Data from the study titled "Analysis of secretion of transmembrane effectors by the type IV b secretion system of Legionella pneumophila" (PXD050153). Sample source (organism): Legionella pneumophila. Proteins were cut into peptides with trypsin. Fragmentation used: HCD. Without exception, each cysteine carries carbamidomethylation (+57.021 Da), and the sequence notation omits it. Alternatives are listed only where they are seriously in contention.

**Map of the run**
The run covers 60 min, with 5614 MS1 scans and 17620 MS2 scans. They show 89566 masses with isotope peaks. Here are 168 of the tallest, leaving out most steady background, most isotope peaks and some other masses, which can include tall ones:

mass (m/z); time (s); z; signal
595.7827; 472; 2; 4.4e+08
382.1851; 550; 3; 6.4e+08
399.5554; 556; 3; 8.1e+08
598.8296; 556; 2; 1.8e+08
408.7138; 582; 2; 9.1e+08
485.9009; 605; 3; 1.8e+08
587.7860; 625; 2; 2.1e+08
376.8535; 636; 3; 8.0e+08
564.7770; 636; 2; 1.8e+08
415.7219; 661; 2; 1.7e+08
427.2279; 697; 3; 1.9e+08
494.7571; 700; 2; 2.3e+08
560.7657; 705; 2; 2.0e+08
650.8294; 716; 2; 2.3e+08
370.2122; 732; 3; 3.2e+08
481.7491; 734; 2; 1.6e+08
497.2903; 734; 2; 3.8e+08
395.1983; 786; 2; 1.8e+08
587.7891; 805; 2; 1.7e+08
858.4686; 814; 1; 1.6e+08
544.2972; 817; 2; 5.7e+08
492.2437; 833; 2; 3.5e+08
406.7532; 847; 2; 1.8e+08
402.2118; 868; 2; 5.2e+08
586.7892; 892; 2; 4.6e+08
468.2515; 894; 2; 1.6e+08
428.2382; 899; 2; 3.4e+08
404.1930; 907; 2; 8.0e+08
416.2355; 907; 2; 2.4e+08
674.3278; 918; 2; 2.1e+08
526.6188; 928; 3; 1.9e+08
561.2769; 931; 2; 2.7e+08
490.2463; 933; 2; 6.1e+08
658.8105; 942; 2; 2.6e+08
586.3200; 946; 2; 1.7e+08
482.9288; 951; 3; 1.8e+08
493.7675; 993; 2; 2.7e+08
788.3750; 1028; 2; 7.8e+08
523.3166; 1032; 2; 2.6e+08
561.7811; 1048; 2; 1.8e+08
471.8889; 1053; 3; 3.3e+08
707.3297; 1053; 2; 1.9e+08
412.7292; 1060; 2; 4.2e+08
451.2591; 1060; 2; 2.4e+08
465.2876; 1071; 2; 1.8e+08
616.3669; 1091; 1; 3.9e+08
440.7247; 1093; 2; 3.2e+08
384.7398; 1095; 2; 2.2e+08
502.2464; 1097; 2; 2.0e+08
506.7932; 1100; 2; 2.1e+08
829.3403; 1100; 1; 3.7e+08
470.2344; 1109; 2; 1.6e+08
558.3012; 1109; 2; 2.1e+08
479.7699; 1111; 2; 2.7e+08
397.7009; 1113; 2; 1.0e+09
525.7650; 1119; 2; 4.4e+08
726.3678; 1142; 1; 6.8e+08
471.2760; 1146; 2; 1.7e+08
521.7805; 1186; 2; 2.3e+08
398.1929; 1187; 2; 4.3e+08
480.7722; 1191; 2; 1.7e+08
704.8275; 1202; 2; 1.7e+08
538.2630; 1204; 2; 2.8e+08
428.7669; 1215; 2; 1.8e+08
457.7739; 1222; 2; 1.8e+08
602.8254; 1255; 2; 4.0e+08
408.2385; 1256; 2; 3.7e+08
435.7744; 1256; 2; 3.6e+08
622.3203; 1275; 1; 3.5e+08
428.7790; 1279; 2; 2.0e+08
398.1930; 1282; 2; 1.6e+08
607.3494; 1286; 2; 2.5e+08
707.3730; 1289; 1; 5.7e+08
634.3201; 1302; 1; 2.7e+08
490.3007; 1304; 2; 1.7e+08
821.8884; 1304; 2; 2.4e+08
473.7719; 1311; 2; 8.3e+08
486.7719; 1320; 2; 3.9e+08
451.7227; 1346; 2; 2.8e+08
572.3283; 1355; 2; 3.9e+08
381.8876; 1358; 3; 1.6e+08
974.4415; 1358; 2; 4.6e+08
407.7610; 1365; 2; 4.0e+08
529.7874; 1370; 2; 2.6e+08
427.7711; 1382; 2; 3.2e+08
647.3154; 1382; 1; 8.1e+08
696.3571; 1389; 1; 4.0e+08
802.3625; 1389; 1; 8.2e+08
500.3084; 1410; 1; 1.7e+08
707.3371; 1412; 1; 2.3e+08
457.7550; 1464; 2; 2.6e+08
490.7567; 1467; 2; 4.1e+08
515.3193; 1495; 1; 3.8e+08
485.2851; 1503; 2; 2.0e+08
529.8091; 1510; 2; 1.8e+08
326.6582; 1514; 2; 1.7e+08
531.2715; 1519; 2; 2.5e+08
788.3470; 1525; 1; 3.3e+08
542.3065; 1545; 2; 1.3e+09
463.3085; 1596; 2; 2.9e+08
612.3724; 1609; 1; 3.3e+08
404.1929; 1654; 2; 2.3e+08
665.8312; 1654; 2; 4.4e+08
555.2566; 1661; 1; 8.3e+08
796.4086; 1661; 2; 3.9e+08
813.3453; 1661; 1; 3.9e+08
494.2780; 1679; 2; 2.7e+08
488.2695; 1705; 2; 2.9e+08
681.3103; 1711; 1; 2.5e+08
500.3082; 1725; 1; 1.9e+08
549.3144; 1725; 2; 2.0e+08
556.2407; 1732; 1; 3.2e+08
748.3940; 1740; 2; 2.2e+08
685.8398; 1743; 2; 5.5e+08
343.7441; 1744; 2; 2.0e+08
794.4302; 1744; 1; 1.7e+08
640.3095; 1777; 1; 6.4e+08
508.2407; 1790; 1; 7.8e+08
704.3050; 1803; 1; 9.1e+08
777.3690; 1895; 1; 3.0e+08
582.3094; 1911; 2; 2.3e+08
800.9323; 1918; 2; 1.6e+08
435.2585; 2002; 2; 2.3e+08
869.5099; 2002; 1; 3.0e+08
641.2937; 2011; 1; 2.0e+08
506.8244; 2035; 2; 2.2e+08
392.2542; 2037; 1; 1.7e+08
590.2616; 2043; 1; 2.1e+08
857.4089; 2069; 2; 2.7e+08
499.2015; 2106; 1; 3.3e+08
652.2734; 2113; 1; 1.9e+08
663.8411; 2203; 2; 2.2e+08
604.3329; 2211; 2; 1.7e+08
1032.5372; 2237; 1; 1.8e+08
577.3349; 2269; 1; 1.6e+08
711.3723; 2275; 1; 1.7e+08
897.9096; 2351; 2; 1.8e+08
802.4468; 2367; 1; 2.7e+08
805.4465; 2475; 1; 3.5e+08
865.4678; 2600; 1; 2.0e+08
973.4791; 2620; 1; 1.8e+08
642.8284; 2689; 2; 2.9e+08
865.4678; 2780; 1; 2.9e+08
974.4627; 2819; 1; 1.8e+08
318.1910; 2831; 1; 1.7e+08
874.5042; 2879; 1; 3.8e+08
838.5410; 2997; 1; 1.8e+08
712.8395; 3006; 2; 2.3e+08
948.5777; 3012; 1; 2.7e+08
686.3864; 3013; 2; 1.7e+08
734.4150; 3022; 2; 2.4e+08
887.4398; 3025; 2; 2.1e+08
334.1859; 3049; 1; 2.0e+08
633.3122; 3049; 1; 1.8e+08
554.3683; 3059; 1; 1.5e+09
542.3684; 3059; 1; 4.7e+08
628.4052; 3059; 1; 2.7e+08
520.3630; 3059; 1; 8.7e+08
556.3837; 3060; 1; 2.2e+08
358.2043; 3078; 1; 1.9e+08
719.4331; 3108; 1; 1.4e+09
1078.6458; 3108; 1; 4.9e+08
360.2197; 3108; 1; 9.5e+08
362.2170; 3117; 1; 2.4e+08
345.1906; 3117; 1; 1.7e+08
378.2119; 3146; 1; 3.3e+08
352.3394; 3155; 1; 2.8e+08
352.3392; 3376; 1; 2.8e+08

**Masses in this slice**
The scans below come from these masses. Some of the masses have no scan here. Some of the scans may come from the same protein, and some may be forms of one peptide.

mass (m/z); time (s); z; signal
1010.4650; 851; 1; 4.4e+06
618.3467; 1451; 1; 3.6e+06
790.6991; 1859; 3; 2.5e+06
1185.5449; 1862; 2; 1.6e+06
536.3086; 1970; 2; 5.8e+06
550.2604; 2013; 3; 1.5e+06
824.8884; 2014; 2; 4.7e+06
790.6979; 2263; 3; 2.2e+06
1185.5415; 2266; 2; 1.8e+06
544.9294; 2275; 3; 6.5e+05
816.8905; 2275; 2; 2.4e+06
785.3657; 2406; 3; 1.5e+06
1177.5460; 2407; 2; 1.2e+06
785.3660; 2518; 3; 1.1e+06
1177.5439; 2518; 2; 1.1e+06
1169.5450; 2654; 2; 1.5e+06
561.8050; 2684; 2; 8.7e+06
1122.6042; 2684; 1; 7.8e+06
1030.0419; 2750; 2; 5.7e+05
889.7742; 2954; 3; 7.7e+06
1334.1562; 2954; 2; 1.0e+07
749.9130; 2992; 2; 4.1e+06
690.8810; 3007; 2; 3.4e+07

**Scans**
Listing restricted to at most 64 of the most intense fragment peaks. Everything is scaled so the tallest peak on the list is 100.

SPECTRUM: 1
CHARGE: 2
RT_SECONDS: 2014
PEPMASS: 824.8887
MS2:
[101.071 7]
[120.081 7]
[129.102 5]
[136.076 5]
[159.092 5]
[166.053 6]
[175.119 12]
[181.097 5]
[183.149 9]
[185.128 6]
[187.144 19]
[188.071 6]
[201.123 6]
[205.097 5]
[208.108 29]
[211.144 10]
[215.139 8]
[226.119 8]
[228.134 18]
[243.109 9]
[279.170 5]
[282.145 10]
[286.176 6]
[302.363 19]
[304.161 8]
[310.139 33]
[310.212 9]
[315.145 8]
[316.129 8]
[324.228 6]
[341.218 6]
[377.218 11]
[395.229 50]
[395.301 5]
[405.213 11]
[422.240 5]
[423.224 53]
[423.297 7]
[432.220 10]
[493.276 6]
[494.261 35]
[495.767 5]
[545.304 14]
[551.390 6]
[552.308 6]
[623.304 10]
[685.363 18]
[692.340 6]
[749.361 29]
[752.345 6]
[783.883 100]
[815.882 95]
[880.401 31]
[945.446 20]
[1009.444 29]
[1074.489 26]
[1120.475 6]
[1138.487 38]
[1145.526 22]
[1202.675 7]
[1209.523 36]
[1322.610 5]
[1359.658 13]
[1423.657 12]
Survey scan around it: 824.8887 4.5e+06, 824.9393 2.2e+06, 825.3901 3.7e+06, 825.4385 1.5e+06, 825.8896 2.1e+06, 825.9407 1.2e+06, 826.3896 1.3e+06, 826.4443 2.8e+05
ID: QPTLAEEMGM(ox)LQER
P(correct): 99%
From: ATP synthase subunit beta (atpD, Q5ZRA1)
Labelled peaks:
a1 101.071
y1 175.119
int LA 185.128
int TL-CO 187.144
b2-H2O 208.108
int TL 215.139
b2 226.119
int TLA 286.176
y2 304.161
b3-NH3 310.139
b4-H2O 422.240
b4-NH3 423.224
y3 432.220
b5-H2O 493.276
b5-NH3 494.261
y4 545.304
b6-NH3 623.304
y6-CH4SO 685.363
y5 692.340
y6 749.361
b7-NH3 752.345
precursor-H2O++ 815.882
y7 880.401
y8-CH4SO 945.446
y8 1009.444
y9-CH4SO 1074.489
y9-H2O 1120.475
y9 1138.487
y10-CH4SO 1145.526
y10 1209.523
y11 1322.610
y12-CH4SO 1359.658
y12 1423.657

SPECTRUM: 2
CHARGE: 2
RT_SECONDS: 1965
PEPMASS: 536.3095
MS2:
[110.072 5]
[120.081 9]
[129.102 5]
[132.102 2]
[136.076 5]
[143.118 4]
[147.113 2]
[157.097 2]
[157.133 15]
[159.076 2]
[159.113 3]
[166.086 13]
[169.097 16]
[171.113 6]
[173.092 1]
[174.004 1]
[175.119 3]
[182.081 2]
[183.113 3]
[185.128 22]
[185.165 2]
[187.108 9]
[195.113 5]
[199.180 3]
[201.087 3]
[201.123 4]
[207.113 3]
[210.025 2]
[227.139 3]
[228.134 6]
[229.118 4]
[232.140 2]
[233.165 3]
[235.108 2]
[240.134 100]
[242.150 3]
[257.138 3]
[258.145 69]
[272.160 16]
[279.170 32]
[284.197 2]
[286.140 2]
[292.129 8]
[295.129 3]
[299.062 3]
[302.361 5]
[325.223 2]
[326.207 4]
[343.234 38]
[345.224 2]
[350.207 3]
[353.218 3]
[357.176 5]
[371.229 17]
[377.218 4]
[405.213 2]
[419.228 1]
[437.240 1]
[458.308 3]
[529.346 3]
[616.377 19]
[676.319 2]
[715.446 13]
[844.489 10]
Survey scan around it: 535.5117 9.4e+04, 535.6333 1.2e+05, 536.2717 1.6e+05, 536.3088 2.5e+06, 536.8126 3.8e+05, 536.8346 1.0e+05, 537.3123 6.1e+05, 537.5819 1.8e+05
ID: AGVEVSALLGR
P(correct): 90%
From: ATP synthase subunit beta (atpD, Q5ZRA1)
Labelled peaks:
y1 175.119
b3 228.134
y2 232.140
y3 345.224
b4 357.176
y4 458.308
y5 529.346
y6 616.377
y7 715.446
y8 844.489

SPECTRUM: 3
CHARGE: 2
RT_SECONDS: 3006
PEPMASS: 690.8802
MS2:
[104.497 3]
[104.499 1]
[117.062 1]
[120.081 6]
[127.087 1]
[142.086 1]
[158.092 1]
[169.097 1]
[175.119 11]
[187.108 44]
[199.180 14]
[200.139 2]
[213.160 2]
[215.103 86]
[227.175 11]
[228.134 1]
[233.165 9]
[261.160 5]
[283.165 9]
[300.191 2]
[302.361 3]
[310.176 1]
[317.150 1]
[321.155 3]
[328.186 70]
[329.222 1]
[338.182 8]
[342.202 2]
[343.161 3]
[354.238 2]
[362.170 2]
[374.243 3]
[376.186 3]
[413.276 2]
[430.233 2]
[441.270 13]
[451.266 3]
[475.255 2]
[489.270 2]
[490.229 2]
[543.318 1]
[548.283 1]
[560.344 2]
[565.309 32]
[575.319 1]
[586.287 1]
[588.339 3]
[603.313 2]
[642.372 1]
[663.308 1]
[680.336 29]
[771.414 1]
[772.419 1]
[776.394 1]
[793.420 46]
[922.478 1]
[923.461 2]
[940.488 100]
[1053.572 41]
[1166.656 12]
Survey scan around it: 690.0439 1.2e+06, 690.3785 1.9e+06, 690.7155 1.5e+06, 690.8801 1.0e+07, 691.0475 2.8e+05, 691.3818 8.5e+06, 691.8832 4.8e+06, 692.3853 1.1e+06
ID: DVLLFIDNIYR
P(correct): 99%
From: ATP synthase subunit beta (atpD, Q5ZRA1)
Labelled peaks:
immonium F 120.081
y1-NH3 158.092
y1 175.119
a2 187.108
int LL-CO 199.180
int NI-CO 200.139
int VL 213.160
b2 215.103
int LL 227.175
int NI 228.134
int LF-CO 233.165
int LF 261.160
a3 300.191
b3-H2O 310.176
y2-NH3 321.155
b3 328.186
y2 338.182
int IDN 343.161
int LLF 374.243
int FID 376.186
a4 413.276
b4 441.270
y3 451.266
int LFID 489.270
int FIDN 490.229
y4-NH3 548.283
a5 560.344
y4 565.309
y9-NH3++ 575.319
b5 588.339
y5-NH3 663.308
y5 680.336
y6-NH3 776.394
y6 793.420
y7-H2O 922.478
y7-NH3 923.461
y7 940.488
y8 1053.572
y9 1166.656

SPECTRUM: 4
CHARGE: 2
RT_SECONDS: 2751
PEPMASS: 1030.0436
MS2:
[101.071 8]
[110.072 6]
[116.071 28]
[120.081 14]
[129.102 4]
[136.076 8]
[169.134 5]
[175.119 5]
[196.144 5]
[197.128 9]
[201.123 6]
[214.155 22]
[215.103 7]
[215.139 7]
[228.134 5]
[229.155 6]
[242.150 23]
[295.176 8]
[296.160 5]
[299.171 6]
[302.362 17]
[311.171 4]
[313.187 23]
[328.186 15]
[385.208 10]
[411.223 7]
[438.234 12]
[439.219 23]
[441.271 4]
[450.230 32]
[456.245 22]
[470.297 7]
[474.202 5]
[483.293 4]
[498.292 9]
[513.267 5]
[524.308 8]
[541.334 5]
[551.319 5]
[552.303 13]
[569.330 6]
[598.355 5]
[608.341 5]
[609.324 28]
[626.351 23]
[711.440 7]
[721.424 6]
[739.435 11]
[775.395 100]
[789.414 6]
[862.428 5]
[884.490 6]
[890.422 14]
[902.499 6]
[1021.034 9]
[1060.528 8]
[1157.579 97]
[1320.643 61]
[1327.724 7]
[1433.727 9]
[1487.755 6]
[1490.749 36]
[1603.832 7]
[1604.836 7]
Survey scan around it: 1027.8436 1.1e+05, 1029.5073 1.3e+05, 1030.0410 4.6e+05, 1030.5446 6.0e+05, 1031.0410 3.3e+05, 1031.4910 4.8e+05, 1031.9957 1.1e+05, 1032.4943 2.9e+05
ID: QIAE(me)LGIYPAVDPLDSTSR
P(correct): 90%
From: ATP synthase subunit beta (atpD, Q5ZRA1)
Labelled peaks:
a1 101.071
immonium Y 136.076
y1 175.119
a2 214.155
int AE(me) 215.103
b2 242.150
b3-H2O 295.176
b3-NH3 296.160
b3 313.187
int IAE(me) 328.186
int AE(me)LG 385.208
b4-H2O 438.234
b4-NH3 439.219
int IAE(me)L 441.271
y4 450.230
b4 456.245
a5 541.334
b5-H2O 551.319
b5-NH3 552.303
b5 569.330
a6 598.355
b6-H2O 608.341
b6-NH3 609.324
b6 626.351
a7 711.440
b7-H2O 721.424
b7 739.435
y7 775.395
b8-H2O 884.490
y8 890.422
b8 902.499
precursor-H2O++ 1021.034
y10 1060.528
y11 1157.579
y12 1320.643
y13 1433.727
y14 1490.749
y15 1603.832
y15 isotope 1604.836

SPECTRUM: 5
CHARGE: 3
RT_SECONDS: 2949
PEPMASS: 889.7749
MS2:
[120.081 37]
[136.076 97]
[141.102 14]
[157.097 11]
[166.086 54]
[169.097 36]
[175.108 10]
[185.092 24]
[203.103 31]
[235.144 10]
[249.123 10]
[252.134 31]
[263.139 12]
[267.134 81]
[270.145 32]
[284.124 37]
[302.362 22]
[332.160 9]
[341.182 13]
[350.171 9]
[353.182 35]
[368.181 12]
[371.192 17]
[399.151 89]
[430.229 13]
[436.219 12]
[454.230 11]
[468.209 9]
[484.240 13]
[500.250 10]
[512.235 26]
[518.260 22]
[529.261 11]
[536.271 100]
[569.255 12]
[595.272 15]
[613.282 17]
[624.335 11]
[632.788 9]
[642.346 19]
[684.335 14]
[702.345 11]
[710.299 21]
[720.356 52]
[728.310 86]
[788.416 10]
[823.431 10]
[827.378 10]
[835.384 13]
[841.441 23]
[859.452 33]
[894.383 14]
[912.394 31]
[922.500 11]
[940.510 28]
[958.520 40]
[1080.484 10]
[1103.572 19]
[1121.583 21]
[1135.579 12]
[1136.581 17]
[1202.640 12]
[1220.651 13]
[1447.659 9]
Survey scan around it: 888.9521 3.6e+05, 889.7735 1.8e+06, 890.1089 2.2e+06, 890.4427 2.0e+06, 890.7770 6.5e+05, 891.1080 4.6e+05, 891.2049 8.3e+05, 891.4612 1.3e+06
ID: TGSITSIQAVYVPADDLTDPSPATTF
P(correct): 90%
From: ATP synthase subunit beta (atpD, Q5ZRA1)
Labelled peaks:
immonium F 120.081
immonium Y 136.076
int PA-CO 141.102
int PS-CO 157.097
y1 166.086
int PA 169.097
int TT-CO 175.108
int PS 185.092
int TT 203.103
int VY-CO 235.144
y2-H2O 249.123
int PAT-H2O 252.134
int VY 263.139
y2 267.134
int PAT 270.145
int PAD 284.124
b4-H2O 341.182
y3-H2O 350.171
int PSPA 353.182
y3 368.181
int PATT 371.192
int PADD 399.151
int TSIQ 430.229
int PSPAT 454.230
int PADDL 512.235
y5-H2O 518.260
b6-H2O 529.261
y5 536.271
int PADDLT 613.282
b7-H2O 642.346
y7-H2O 702.345
y7 720.356
b8 788.416
y8 835.384
b9-H2O 841.441
b9 859.452
b10-H2O 940.510
b10 958.520
b11-H2O 1103.572
b11 1121.583
b12-H2O 1202.640
b12 1220.651
y14 1447.659

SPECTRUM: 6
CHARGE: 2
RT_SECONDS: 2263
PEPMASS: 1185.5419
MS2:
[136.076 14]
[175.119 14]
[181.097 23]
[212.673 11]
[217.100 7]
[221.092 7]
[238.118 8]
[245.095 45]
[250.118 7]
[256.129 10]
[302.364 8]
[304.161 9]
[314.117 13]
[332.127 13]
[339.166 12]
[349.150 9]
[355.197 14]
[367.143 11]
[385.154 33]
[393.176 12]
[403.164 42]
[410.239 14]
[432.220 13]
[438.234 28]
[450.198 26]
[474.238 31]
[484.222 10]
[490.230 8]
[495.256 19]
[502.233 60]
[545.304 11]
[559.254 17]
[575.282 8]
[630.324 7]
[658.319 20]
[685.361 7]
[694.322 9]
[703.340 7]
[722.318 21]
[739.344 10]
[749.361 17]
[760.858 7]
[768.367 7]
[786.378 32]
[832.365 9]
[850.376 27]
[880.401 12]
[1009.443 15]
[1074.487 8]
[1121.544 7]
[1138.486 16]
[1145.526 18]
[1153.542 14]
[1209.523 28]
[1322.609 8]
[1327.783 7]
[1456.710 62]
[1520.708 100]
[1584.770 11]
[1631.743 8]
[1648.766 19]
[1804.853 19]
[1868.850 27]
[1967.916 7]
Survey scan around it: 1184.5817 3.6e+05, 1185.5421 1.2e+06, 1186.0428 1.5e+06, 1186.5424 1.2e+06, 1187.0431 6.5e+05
Relative to scan 1, this peptide measures about 721.31 Da heavier. Recurring here: that scan's y3, y4, y6, y7, y8, y9, y10 and y11.
ID: M(ox)PSAVGYQPTLAEEMGM(ox)LQER
P(correct): 98%
From: ATP synthase subunit beta (atpD, Q5ZRA1)
Labelled peaks:
immonium Y 136.076
y1 175.119
b2-CH4SO 181.097
a2 217.100
int GY 221.092
int PSA-H2O 238.118
b2 245.095
int PSA 256.129
y2 304.161
b3-H2O 314.117
b3 332.127
b4-CH4SO 339.166
int GYQ 349.150
int PSAV 355.197
b4-H2O 385.154
b4 403.164
y3 432.220
b5-CH4SO 438.234
a5 474.238
b5-H2O 484.222
int YQPT 490.230
b6-CH4SO 495.256
b5 502.233
y4 545.304
b6 559.254
int PSAVGY 575.282
b7-CH4SO 658.319
y6-CH4SO 685.361
a7 694.322
b7 722.318
y6 749.361
y13++ 760.858
b8-CH4SO 786.378
b8-H2O 832.365
b8 850.376
y7 880.401
y8 1009.443
y9-CH4SO 1074.487
y9 1138.486
y10-CH4SO 1145.526
precursor-CH4SO++ 1153.542
y10 1209.523
y11 1322.609
y13-CH4SO 1456.710
y13 1520.708
y14-CH4SO 1584.770
y14-NH3 1631.743
y14 1648.766
y16-CH4SO 1804.853
y16 1868.850
y17 1967.916

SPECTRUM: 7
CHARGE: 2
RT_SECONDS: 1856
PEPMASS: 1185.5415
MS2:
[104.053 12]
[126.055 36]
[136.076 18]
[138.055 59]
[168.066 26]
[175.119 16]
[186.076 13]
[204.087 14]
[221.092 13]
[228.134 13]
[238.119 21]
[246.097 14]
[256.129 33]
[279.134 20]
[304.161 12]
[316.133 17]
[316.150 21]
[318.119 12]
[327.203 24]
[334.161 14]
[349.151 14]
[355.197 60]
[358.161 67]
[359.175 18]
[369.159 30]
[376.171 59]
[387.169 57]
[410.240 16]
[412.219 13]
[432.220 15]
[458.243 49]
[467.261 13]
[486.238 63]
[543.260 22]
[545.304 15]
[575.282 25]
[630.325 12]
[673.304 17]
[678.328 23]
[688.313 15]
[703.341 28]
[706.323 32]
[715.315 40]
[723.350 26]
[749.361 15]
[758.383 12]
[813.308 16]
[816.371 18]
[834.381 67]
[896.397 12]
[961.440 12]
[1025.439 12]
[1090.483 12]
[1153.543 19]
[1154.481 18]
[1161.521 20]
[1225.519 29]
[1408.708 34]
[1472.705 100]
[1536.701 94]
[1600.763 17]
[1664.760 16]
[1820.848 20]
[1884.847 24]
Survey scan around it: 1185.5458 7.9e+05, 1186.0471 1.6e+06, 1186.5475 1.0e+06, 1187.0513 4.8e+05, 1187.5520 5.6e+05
Same precursor as scan 6, but 7 min earlier. A modification may sit on another residue here, which would move the fragments between the two sites. Shared peaks include that scan's y1, y2, y3, y4 and y6.
ID: MPSAVGYQPTLAEEM(ox)GM(ox)LQER
P(correct): 99%
From: ATP synthase subunit beta (atpD, Q5ZRA1)
Labelled peaks:
immonium M 104.053
immonium Y 136.076
y1 175.119
int AVG 228.134
int PSA-H2O 238.119
int PSA 256.129
y2 304.161
b3 316.133
int GYQ 349.151
int PSAV 355.197
a4 359.175
b4-H2O 369.159
b4 387.169
int PSAVG 412.219
y3 432.220
a5 458.243
b5 486.238
b6 543.260
y4 545.304
int PSAVGY 575.282
a7 678.328
b7-H2O 688.313
b7 706.323
y6 749.361
b8-H2O 816.371
b8 834.381
y7 896.397
y8-CH4SO 961.440
y8 1025.439
y9-CH4SO 1090.483
precursor-CH4SO++ 1153.543
y9 1154.481
y10-CH4SO 1161.521
y10 1225.519
y13-CH4SO 1472.705
y13 1536.701
y14-CH4SO 1600.763
y14 1664.760
y16-CH4SO 1820.848
y16 1884.847

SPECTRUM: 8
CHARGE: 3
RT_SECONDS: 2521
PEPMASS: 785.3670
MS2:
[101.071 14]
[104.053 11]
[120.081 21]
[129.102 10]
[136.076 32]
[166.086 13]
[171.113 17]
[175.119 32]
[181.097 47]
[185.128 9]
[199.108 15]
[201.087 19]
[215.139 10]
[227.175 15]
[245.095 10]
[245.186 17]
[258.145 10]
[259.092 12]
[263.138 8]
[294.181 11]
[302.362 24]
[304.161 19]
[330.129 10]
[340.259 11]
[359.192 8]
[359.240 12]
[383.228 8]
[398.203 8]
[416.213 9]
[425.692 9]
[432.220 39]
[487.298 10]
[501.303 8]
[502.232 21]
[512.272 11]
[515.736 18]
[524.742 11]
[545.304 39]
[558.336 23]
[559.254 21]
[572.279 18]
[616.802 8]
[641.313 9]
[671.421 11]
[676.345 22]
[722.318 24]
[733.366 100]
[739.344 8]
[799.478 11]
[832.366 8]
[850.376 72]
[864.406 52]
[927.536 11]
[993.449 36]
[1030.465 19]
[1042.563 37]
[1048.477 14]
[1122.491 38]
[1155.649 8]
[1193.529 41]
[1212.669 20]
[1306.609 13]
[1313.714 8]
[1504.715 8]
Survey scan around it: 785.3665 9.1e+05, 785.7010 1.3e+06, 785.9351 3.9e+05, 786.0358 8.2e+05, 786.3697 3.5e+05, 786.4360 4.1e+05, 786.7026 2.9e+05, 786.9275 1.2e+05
Against scan 7, this peptide measures about 15.99 Da lighter. Recurring here: that scan's y1, y2, y3 and y4. Shifted by that mass: scan 7's y6 to 733.366.
ID: M(ox)PSAVGYQPTLAEEMGMLQER
P(correct): 98%
From: ATP synthase subunit beta (atpD, Q5ZRA1)
Labelled peaks:
immonium Q 101.071
immonium M 104.053
immonium Y 136.076
int AV 171.113
y1 175.119
b2-CH4SO 181.097
int LA 185.128
int PT 199.108
int AE 201.087
int TL 215.139
b2 245.095
int SAV 258.145
int EE 259.092
y2 304.161
int AEE 330.129
int PTLA 383.228
y3 432.220
b5 502.232
int PTLAE 512.272
y4 545.304
b6 559.254
int PTLAEE 641.313
y5 676.345
b7 722.318
y6 733.366
b8-H2O 832.366
b8 850.376
y7 864.406
y8 993.449
b10-H2O 1030.465
b10 1048.477
y9 1122.491
y10 1193.529
y11 1306.609
y13 1504.715

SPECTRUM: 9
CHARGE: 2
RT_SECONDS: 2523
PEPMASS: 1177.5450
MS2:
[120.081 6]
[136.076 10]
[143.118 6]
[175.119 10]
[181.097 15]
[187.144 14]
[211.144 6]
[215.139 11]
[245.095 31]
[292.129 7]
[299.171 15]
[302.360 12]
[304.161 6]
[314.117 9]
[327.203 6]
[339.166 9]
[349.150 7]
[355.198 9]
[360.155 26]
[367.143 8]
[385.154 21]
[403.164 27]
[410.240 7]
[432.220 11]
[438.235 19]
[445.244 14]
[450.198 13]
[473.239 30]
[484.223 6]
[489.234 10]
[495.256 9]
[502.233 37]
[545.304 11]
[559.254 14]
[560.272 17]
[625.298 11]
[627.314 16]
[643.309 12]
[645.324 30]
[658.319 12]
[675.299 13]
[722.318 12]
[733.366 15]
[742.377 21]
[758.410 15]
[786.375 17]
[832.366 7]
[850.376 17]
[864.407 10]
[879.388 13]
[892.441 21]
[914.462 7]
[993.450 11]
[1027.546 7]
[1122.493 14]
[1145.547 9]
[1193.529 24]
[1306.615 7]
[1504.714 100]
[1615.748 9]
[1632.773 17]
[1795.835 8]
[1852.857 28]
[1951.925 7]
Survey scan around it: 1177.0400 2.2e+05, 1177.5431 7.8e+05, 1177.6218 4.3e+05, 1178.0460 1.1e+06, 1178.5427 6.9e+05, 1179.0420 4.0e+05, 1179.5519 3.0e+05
Same neutral mass as scan 8, in a different charge state and at about the same time. The peaks in common include that scan's y4, y6, y7, y8, y9, y10, y11 and y13.
ID: M(ox)PSAVGYQPTLAEEMGMLQER
P(correct): 99%
From: ATP synthase subunit beta (atpD, Q5ZRA1)
Labelled peaks:
immonium Y 136.076
y1 175.119
b2-CH4SO 181.097
int TL-CO 187.144
int TL 215.139
b2 245.095
int YQ 292.129
y2 304.161
b3-H2O 314.117
b4-CH4SO 339.166
int GYQ 349.150
int PSAV 355.198
b4-H2O 385.154
b4 403.164
y3 432.220
b5-CH4SO 438.235
b5-H2O 484.223
b6-CH4SO 495.256
b5 502.233
y4 545.304
b6 559.254
b7-CH4SO 658.319
b7 722.318
y6 733.366
b8-CH4SO 786.375
b8-H2O 832.366
b8 850.376
y7 864.407
y8 993.450
y9 1122.493
precursor-CH4SO++ 1145.547
y10 1193.529
y11 1306.615
y13 1504.714
y14-NH3 1615.748
y14 1632.773
y15 1795.835
y16 1852.857
y17 1951.925

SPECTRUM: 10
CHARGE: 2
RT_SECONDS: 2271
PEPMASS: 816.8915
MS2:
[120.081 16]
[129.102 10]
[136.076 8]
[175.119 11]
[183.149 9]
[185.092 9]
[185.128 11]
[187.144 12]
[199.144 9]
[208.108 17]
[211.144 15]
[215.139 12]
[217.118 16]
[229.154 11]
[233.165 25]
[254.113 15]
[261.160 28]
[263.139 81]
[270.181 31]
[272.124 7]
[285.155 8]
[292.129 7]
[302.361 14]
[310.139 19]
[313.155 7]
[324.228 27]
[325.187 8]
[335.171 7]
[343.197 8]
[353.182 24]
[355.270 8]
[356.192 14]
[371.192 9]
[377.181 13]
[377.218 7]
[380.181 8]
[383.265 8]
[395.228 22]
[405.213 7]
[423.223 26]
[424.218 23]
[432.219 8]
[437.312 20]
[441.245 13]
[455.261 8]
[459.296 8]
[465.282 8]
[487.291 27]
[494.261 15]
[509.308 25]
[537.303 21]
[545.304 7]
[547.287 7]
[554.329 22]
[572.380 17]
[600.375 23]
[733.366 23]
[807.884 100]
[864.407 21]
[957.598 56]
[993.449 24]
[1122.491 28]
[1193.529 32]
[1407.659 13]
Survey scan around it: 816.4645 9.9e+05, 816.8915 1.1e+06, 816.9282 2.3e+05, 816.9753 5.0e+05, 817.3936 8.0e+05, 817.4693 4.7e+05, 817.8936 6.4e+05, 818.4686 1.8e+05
Against scan 1, the neutral mass is about 15.99 Da lighter. Shared peaks include scan 1's y1, y3 and y4. Moved by the same mass: that scan's y6 to 733.366, y7 to 864.407, y8 to 993.449, y9 to 1122.491, y10 to 1193.529.
ID: QPTLAEEMGMLQER
P(correct): 99%
From: ATP synthase subunit beta (atpD, Q5ZRA1)
Labelled peaks:
y1 175.119
b2-H2O 208.108
b3-NH3 310.139
int LQE-H2O 353.182
int LQE 371.192
b4-NH3 423.223
y3 432.219
b5-NH3 494.261
y4 545.304
y6 733.366
precursor-H2O++ 807.884
y7 864.407
y8 993.449
y9 1122.491
y10 1193.529
y12 1407.659

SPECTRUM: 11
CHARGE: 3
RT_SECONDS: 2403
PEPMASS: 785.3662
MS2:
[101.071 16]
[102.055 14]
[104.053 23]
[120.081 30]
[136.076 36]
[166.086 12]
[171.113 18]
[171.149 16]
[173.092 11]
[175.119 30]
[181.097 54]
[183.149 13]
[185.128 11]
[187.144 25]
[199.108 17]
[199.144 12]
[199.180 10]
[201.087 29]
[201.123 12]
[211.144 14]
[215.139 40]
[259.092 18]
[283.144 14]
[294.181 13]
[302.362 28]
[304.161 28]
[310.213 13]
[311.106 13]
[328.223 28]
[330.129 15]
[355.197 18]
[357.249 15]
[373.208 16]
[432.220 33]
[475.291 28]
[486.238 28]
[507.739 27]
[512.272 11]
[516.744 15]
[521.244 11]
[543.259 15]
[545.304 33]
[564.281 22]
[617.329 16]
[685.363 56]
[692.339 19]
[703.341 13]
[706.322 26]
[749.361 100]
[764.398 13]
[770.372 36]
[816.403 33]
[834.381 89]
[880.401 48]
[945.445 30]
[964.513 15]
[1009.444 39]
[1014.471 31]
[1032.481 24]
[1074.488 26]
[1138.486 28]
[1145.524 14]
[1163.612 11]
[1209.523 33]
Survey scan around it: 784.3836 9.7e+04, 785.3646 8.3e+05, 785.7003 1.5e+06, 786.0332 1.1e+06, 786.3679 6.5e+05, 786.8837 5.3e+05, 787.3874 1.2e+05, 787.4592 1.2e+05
Same neutral mass as scan 9, in a different charge state, but 2 min earlier. A modification may sit on another residue here, which would move the fragments between the two sites. Recurring here: that scan's y1, y2, y3 and y4.
ID: MPSAVGYQPTLAEEMGM(ox)LQER
P(correct): 99%
From: ATP synthase subunit beta (atpD, Q5ZRA1)
Labelled peaks:
immonium Q 101.071
immonium E 102.055
immonium M 104.053
immonium Y 136.076
int AV 171.113
int AE-CO 173.092
y1 175.119
int PT-H2O 181.097
int LA 185.128
int TL-CO 187.144
int PT 199.108
int AE 201.087
int TL 215.139
int EE 259.092
y2 304.161
int AEE 330.129
int PSAV 355.197
y3 432.220
b5 486.238
int PTLAE 512.272
b6 543.259
y4 545.304
y6-CH4SO 685.363
y5 692.339
b7 706.322
y6 749.361
y7-CH4SO 816.403
b8 834.381
y7 880.401
y8-CH4SO 945.445
y8 1009.444
b10-H2O 1014.471
b10 1032.481
y9-CH4SO 1074.488
y9 1138.486
y10-CH4SO 1145.524
y10 1209.523

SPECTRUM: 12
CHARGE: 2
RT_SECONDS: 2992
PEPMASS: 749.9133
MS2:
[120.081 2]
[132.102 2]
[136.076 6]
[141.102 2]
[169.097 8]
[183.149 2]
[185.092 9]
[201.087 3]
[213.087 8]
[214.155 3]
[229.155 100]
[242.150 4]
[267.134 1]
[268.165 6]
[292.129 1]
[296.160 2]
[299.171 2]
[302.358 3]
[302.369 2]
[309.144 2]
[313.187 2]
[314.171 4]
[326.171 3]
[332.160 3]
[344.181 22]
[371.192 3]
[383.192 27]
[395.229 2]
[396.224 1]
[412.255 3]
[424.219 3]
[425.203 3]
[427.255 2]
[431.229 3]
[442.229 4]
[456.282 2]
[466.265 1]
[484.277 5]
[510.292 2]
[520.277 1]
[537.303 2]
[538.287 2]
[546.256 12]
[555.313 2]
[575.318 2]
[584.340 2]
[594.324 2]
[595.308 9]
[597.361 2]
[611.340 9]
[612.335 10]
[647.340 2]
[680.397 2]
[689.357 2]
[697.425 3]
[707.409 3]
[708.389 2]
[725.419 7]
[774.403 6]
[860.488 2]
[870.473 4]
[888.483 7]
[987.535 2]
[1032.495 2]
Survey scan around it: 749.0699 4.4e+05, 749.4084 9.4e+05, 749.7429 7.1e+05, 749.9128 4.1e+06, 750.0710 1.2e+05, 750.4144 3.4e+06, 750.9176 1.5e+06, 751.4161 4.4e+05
ID: QIAELGIYPAVDPL
P(correct): 99%
From: ATP synthase subunit beta (atpD, Q5ZRA1)
Labelled peaks:
y1 132.102
immonium Y 136.076
int PA-CO 141.102
int PA 169.097
int DP-CO 185.092
int AE 201.087
int DP 213.087
a2 214.155
y2 229.155
b2 242.150
int PAV 268.165
b3-NH3 296.160
b3 313.187
int IAE 314.171
y3-H2O 326.171
int YPA 332.160
y3 344.181
int AELG 371.192
int PAVD 383.192
b4-H2O 424.219
b4-NH3 425.203
int IAEL 427.255
int GIYP 431.229
b4 442.229
b5-H2O 537.303
b5-NH3 538.287
b5 555.313
a6 584.340
b6-H2O 594.324
b6-NH3 595.308
y6 611.340
b6 612.335
a7 697.425
b7-H2O 707.409
b7-NH3 708.389
b7 725.419
y7 774.403
a8 860.488
b8-H2O 870.473
b8 888.483

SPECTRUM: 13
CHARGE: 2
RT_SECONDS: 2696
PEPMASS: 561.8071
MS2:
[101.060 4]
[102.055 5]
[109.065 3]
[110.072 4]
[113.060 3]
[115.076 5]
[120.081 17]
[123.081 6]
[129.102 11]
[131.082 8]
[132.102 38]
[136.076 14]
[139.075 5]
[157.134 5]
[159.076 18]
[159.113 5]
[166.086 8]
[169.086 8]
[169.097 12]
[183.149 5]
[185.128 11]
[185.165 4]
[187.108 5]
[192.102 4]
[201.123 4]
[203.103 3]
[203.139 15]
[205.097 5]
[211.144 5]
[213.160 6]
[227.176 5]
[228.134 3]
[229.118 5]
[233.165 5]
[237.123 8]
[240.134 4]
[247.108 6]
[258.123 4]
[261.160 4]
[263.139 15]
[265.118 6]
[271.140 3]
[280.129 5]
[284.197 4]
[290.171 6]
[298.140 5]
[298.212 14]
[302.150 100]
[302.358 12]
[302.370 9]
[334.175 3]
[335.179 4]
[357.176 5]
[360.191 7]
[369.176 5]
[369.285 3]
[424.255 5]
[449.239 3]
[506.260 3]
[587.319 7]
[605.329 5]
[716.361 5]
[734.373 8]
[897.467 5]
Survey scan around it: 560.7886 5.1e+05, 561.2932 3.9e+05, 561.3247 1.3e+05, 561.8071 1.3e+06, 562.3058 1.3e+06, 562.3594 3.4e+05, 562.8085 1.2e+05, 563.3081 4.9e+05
ID: YTLAGVEVSAL
P(correct): 99%
From: ATP synthase subunit beta (atpD, Q5ZRA1)
Labelled peaks:
immonium E 102.055
y1 132.102
immonium Y 136.076
y2-H2O 185.128
y2 203.139
int AGV 228.134
a2 237.123
b2-H2O 247.108
b2 265.118
y3 290.171
int AGVE 357.176
b3-H2O 360.191
b4 449.239
b5 506.260
b6-H2O 587.319
b6 605.329
b7-H2O 716.361
b7 734.373

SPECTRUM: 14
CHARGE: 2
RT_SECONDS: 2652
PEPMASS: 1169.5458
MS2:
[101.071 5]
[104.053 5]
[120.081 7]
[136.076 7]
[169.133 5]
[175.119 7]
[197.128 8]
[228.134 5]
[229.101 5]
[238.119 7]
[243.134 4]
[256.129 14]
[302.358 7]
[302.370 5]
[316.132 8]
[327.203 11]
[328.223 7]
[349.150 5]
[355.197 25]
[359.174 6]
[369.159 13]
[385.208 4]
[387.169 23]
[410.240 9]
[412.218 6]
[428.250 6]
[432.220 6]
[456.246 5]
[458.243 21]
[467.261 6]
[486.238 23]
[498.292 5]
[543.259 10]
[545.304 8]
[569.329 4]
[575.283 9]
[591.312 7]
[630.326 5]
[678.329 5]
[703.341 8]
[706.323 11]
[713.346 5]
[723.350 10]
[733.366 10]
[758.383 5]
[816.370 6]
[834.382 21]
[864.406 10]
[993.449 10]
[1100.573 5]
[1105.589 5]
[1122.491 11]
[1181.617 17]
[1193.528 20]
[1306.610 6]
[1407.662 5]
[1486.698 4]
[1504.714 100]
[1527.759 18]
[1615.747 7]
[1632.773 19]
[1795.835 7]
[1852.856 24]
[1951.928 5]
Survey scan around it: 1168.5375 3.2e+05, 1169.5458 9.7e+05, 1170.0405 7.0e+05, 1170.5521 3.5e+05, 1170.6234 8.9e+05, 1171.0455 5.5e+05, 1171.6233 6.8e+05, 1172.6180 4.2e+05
Against scan 9, the neutral mass is about 16.00 Da lighter. Recurring here: that scan's y9, y10, y11, y13, y14, y15, y16 and y17. Shifted by that mass: that scan's b2 to 229.101, b4 to 387.169, b5 to 486.238, b6 to 543.259, b7 to 706.323.
ID: MPSAVGYQPTLAEEMGMLQER
P(correct): 99%
From: ATP synthase subunit beta (atpD, Q5ZRA1)
Labelled peaks:
immonium Q 101.071
immonium M 104.053
immonium Y 136.076
y1 175.119
int AVG 228.134
b2 229.101
int PSA-H2O 238.119
int PSA 256.129
b3 316.132
int GYQ 349.150
int PSAV 355.197
a4 359.174
b4-H2O 369.159
b4 387.169
int PSAVG 412.218
y3 432.220
a5 458.243
b5 486.238
b6 543.259
y4 545.304
int PSAVGY 575.283
a7 678.329
b7 706.323
y6 733.366
b8-H2O 816.370
b8 834.382
y7 864.406
y8 993.449
y9 1122.491
y10 1193.528
y11 1306.610
y12 1407.662
y13-H2O 1486.698
y13 1504.714
y14-NH3 1615.747
y14 1632.773
y15 1795.835
y16 1852.856
y17 1951.928

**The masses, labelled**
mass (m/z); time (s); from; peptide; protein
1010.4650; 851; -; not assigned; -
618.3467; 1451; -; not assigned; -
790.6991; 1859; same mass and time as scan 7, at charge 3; MPSAVGYQPTLAEEM(ox)GM(ox)LQER; atpD
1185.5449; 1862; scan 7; MPSAVGYQPTLAEEM(ox)GM(ox)LQER; atpD
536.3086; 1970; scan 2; AGVEVSALLGR; atpD
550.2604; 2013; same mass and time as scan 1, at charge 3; QPTLAEEMGM(ox)LQER; atpD
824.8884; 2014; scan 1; QPTLAEEMGM(ox)LQER; atpD
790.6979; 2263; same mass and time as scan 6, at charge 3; M(ox)PSAVGYQPTLAEEMGM(ox)LQER; atpD
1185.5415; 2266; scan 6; M(ox)PSAVGYQPTLAEEMGM(ox)LQER; atpD
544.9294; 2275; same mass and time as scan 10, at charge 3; QPTLAEEMGMLQER; atpD
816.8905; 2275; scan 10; QPTLAEEMGMLQER; atpD
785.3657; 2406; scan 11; MPSAVGYQPTLAEEMGM(ox)LQER; atpD
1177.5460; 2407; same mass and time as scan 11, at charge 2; MPSAVGYQPTLAEEMGM(ox)LQER; atpD
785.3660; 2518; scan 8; M(ox)PSAVGYQPTLAEEMGMLQER; atpD
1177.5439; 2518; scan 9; M(ox)PSAVGYQPTLAEEMGMLQER; atpD
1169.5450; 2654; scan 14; MPSAVGYQPTLAEEMGMLQER; atpD
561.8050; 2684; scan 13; YTLAGVEVSAL; atpD
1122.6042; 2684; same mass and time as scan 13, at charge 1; YTLAGVEVSAL; atpD
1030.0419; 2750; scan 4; QIAE(me)LGIYPAVDPLDSTSR; atpD
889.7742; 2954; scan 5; TGSITSIQAVYVPADDLTDPSPATTF; atpD
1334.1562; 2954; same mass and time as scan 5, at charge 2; TGSITSIQAVYVPADDLTDPSPATTF; atpD
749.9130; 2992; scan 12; QIAELGIYPAVDPL; atpD
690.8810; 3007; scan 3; DVLLFIDNIYR; atpD

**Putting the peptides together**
- Scans 1, 2, 3, 4, 5, 6, 7, 8, 9, 10, 11, 12, 13 and 14: 8 peptides of ATP synthase subunit beta (atpD, Q5ZRA1). These scans cover residues 235-280, 286-311 and 323-341 of its 458 residues.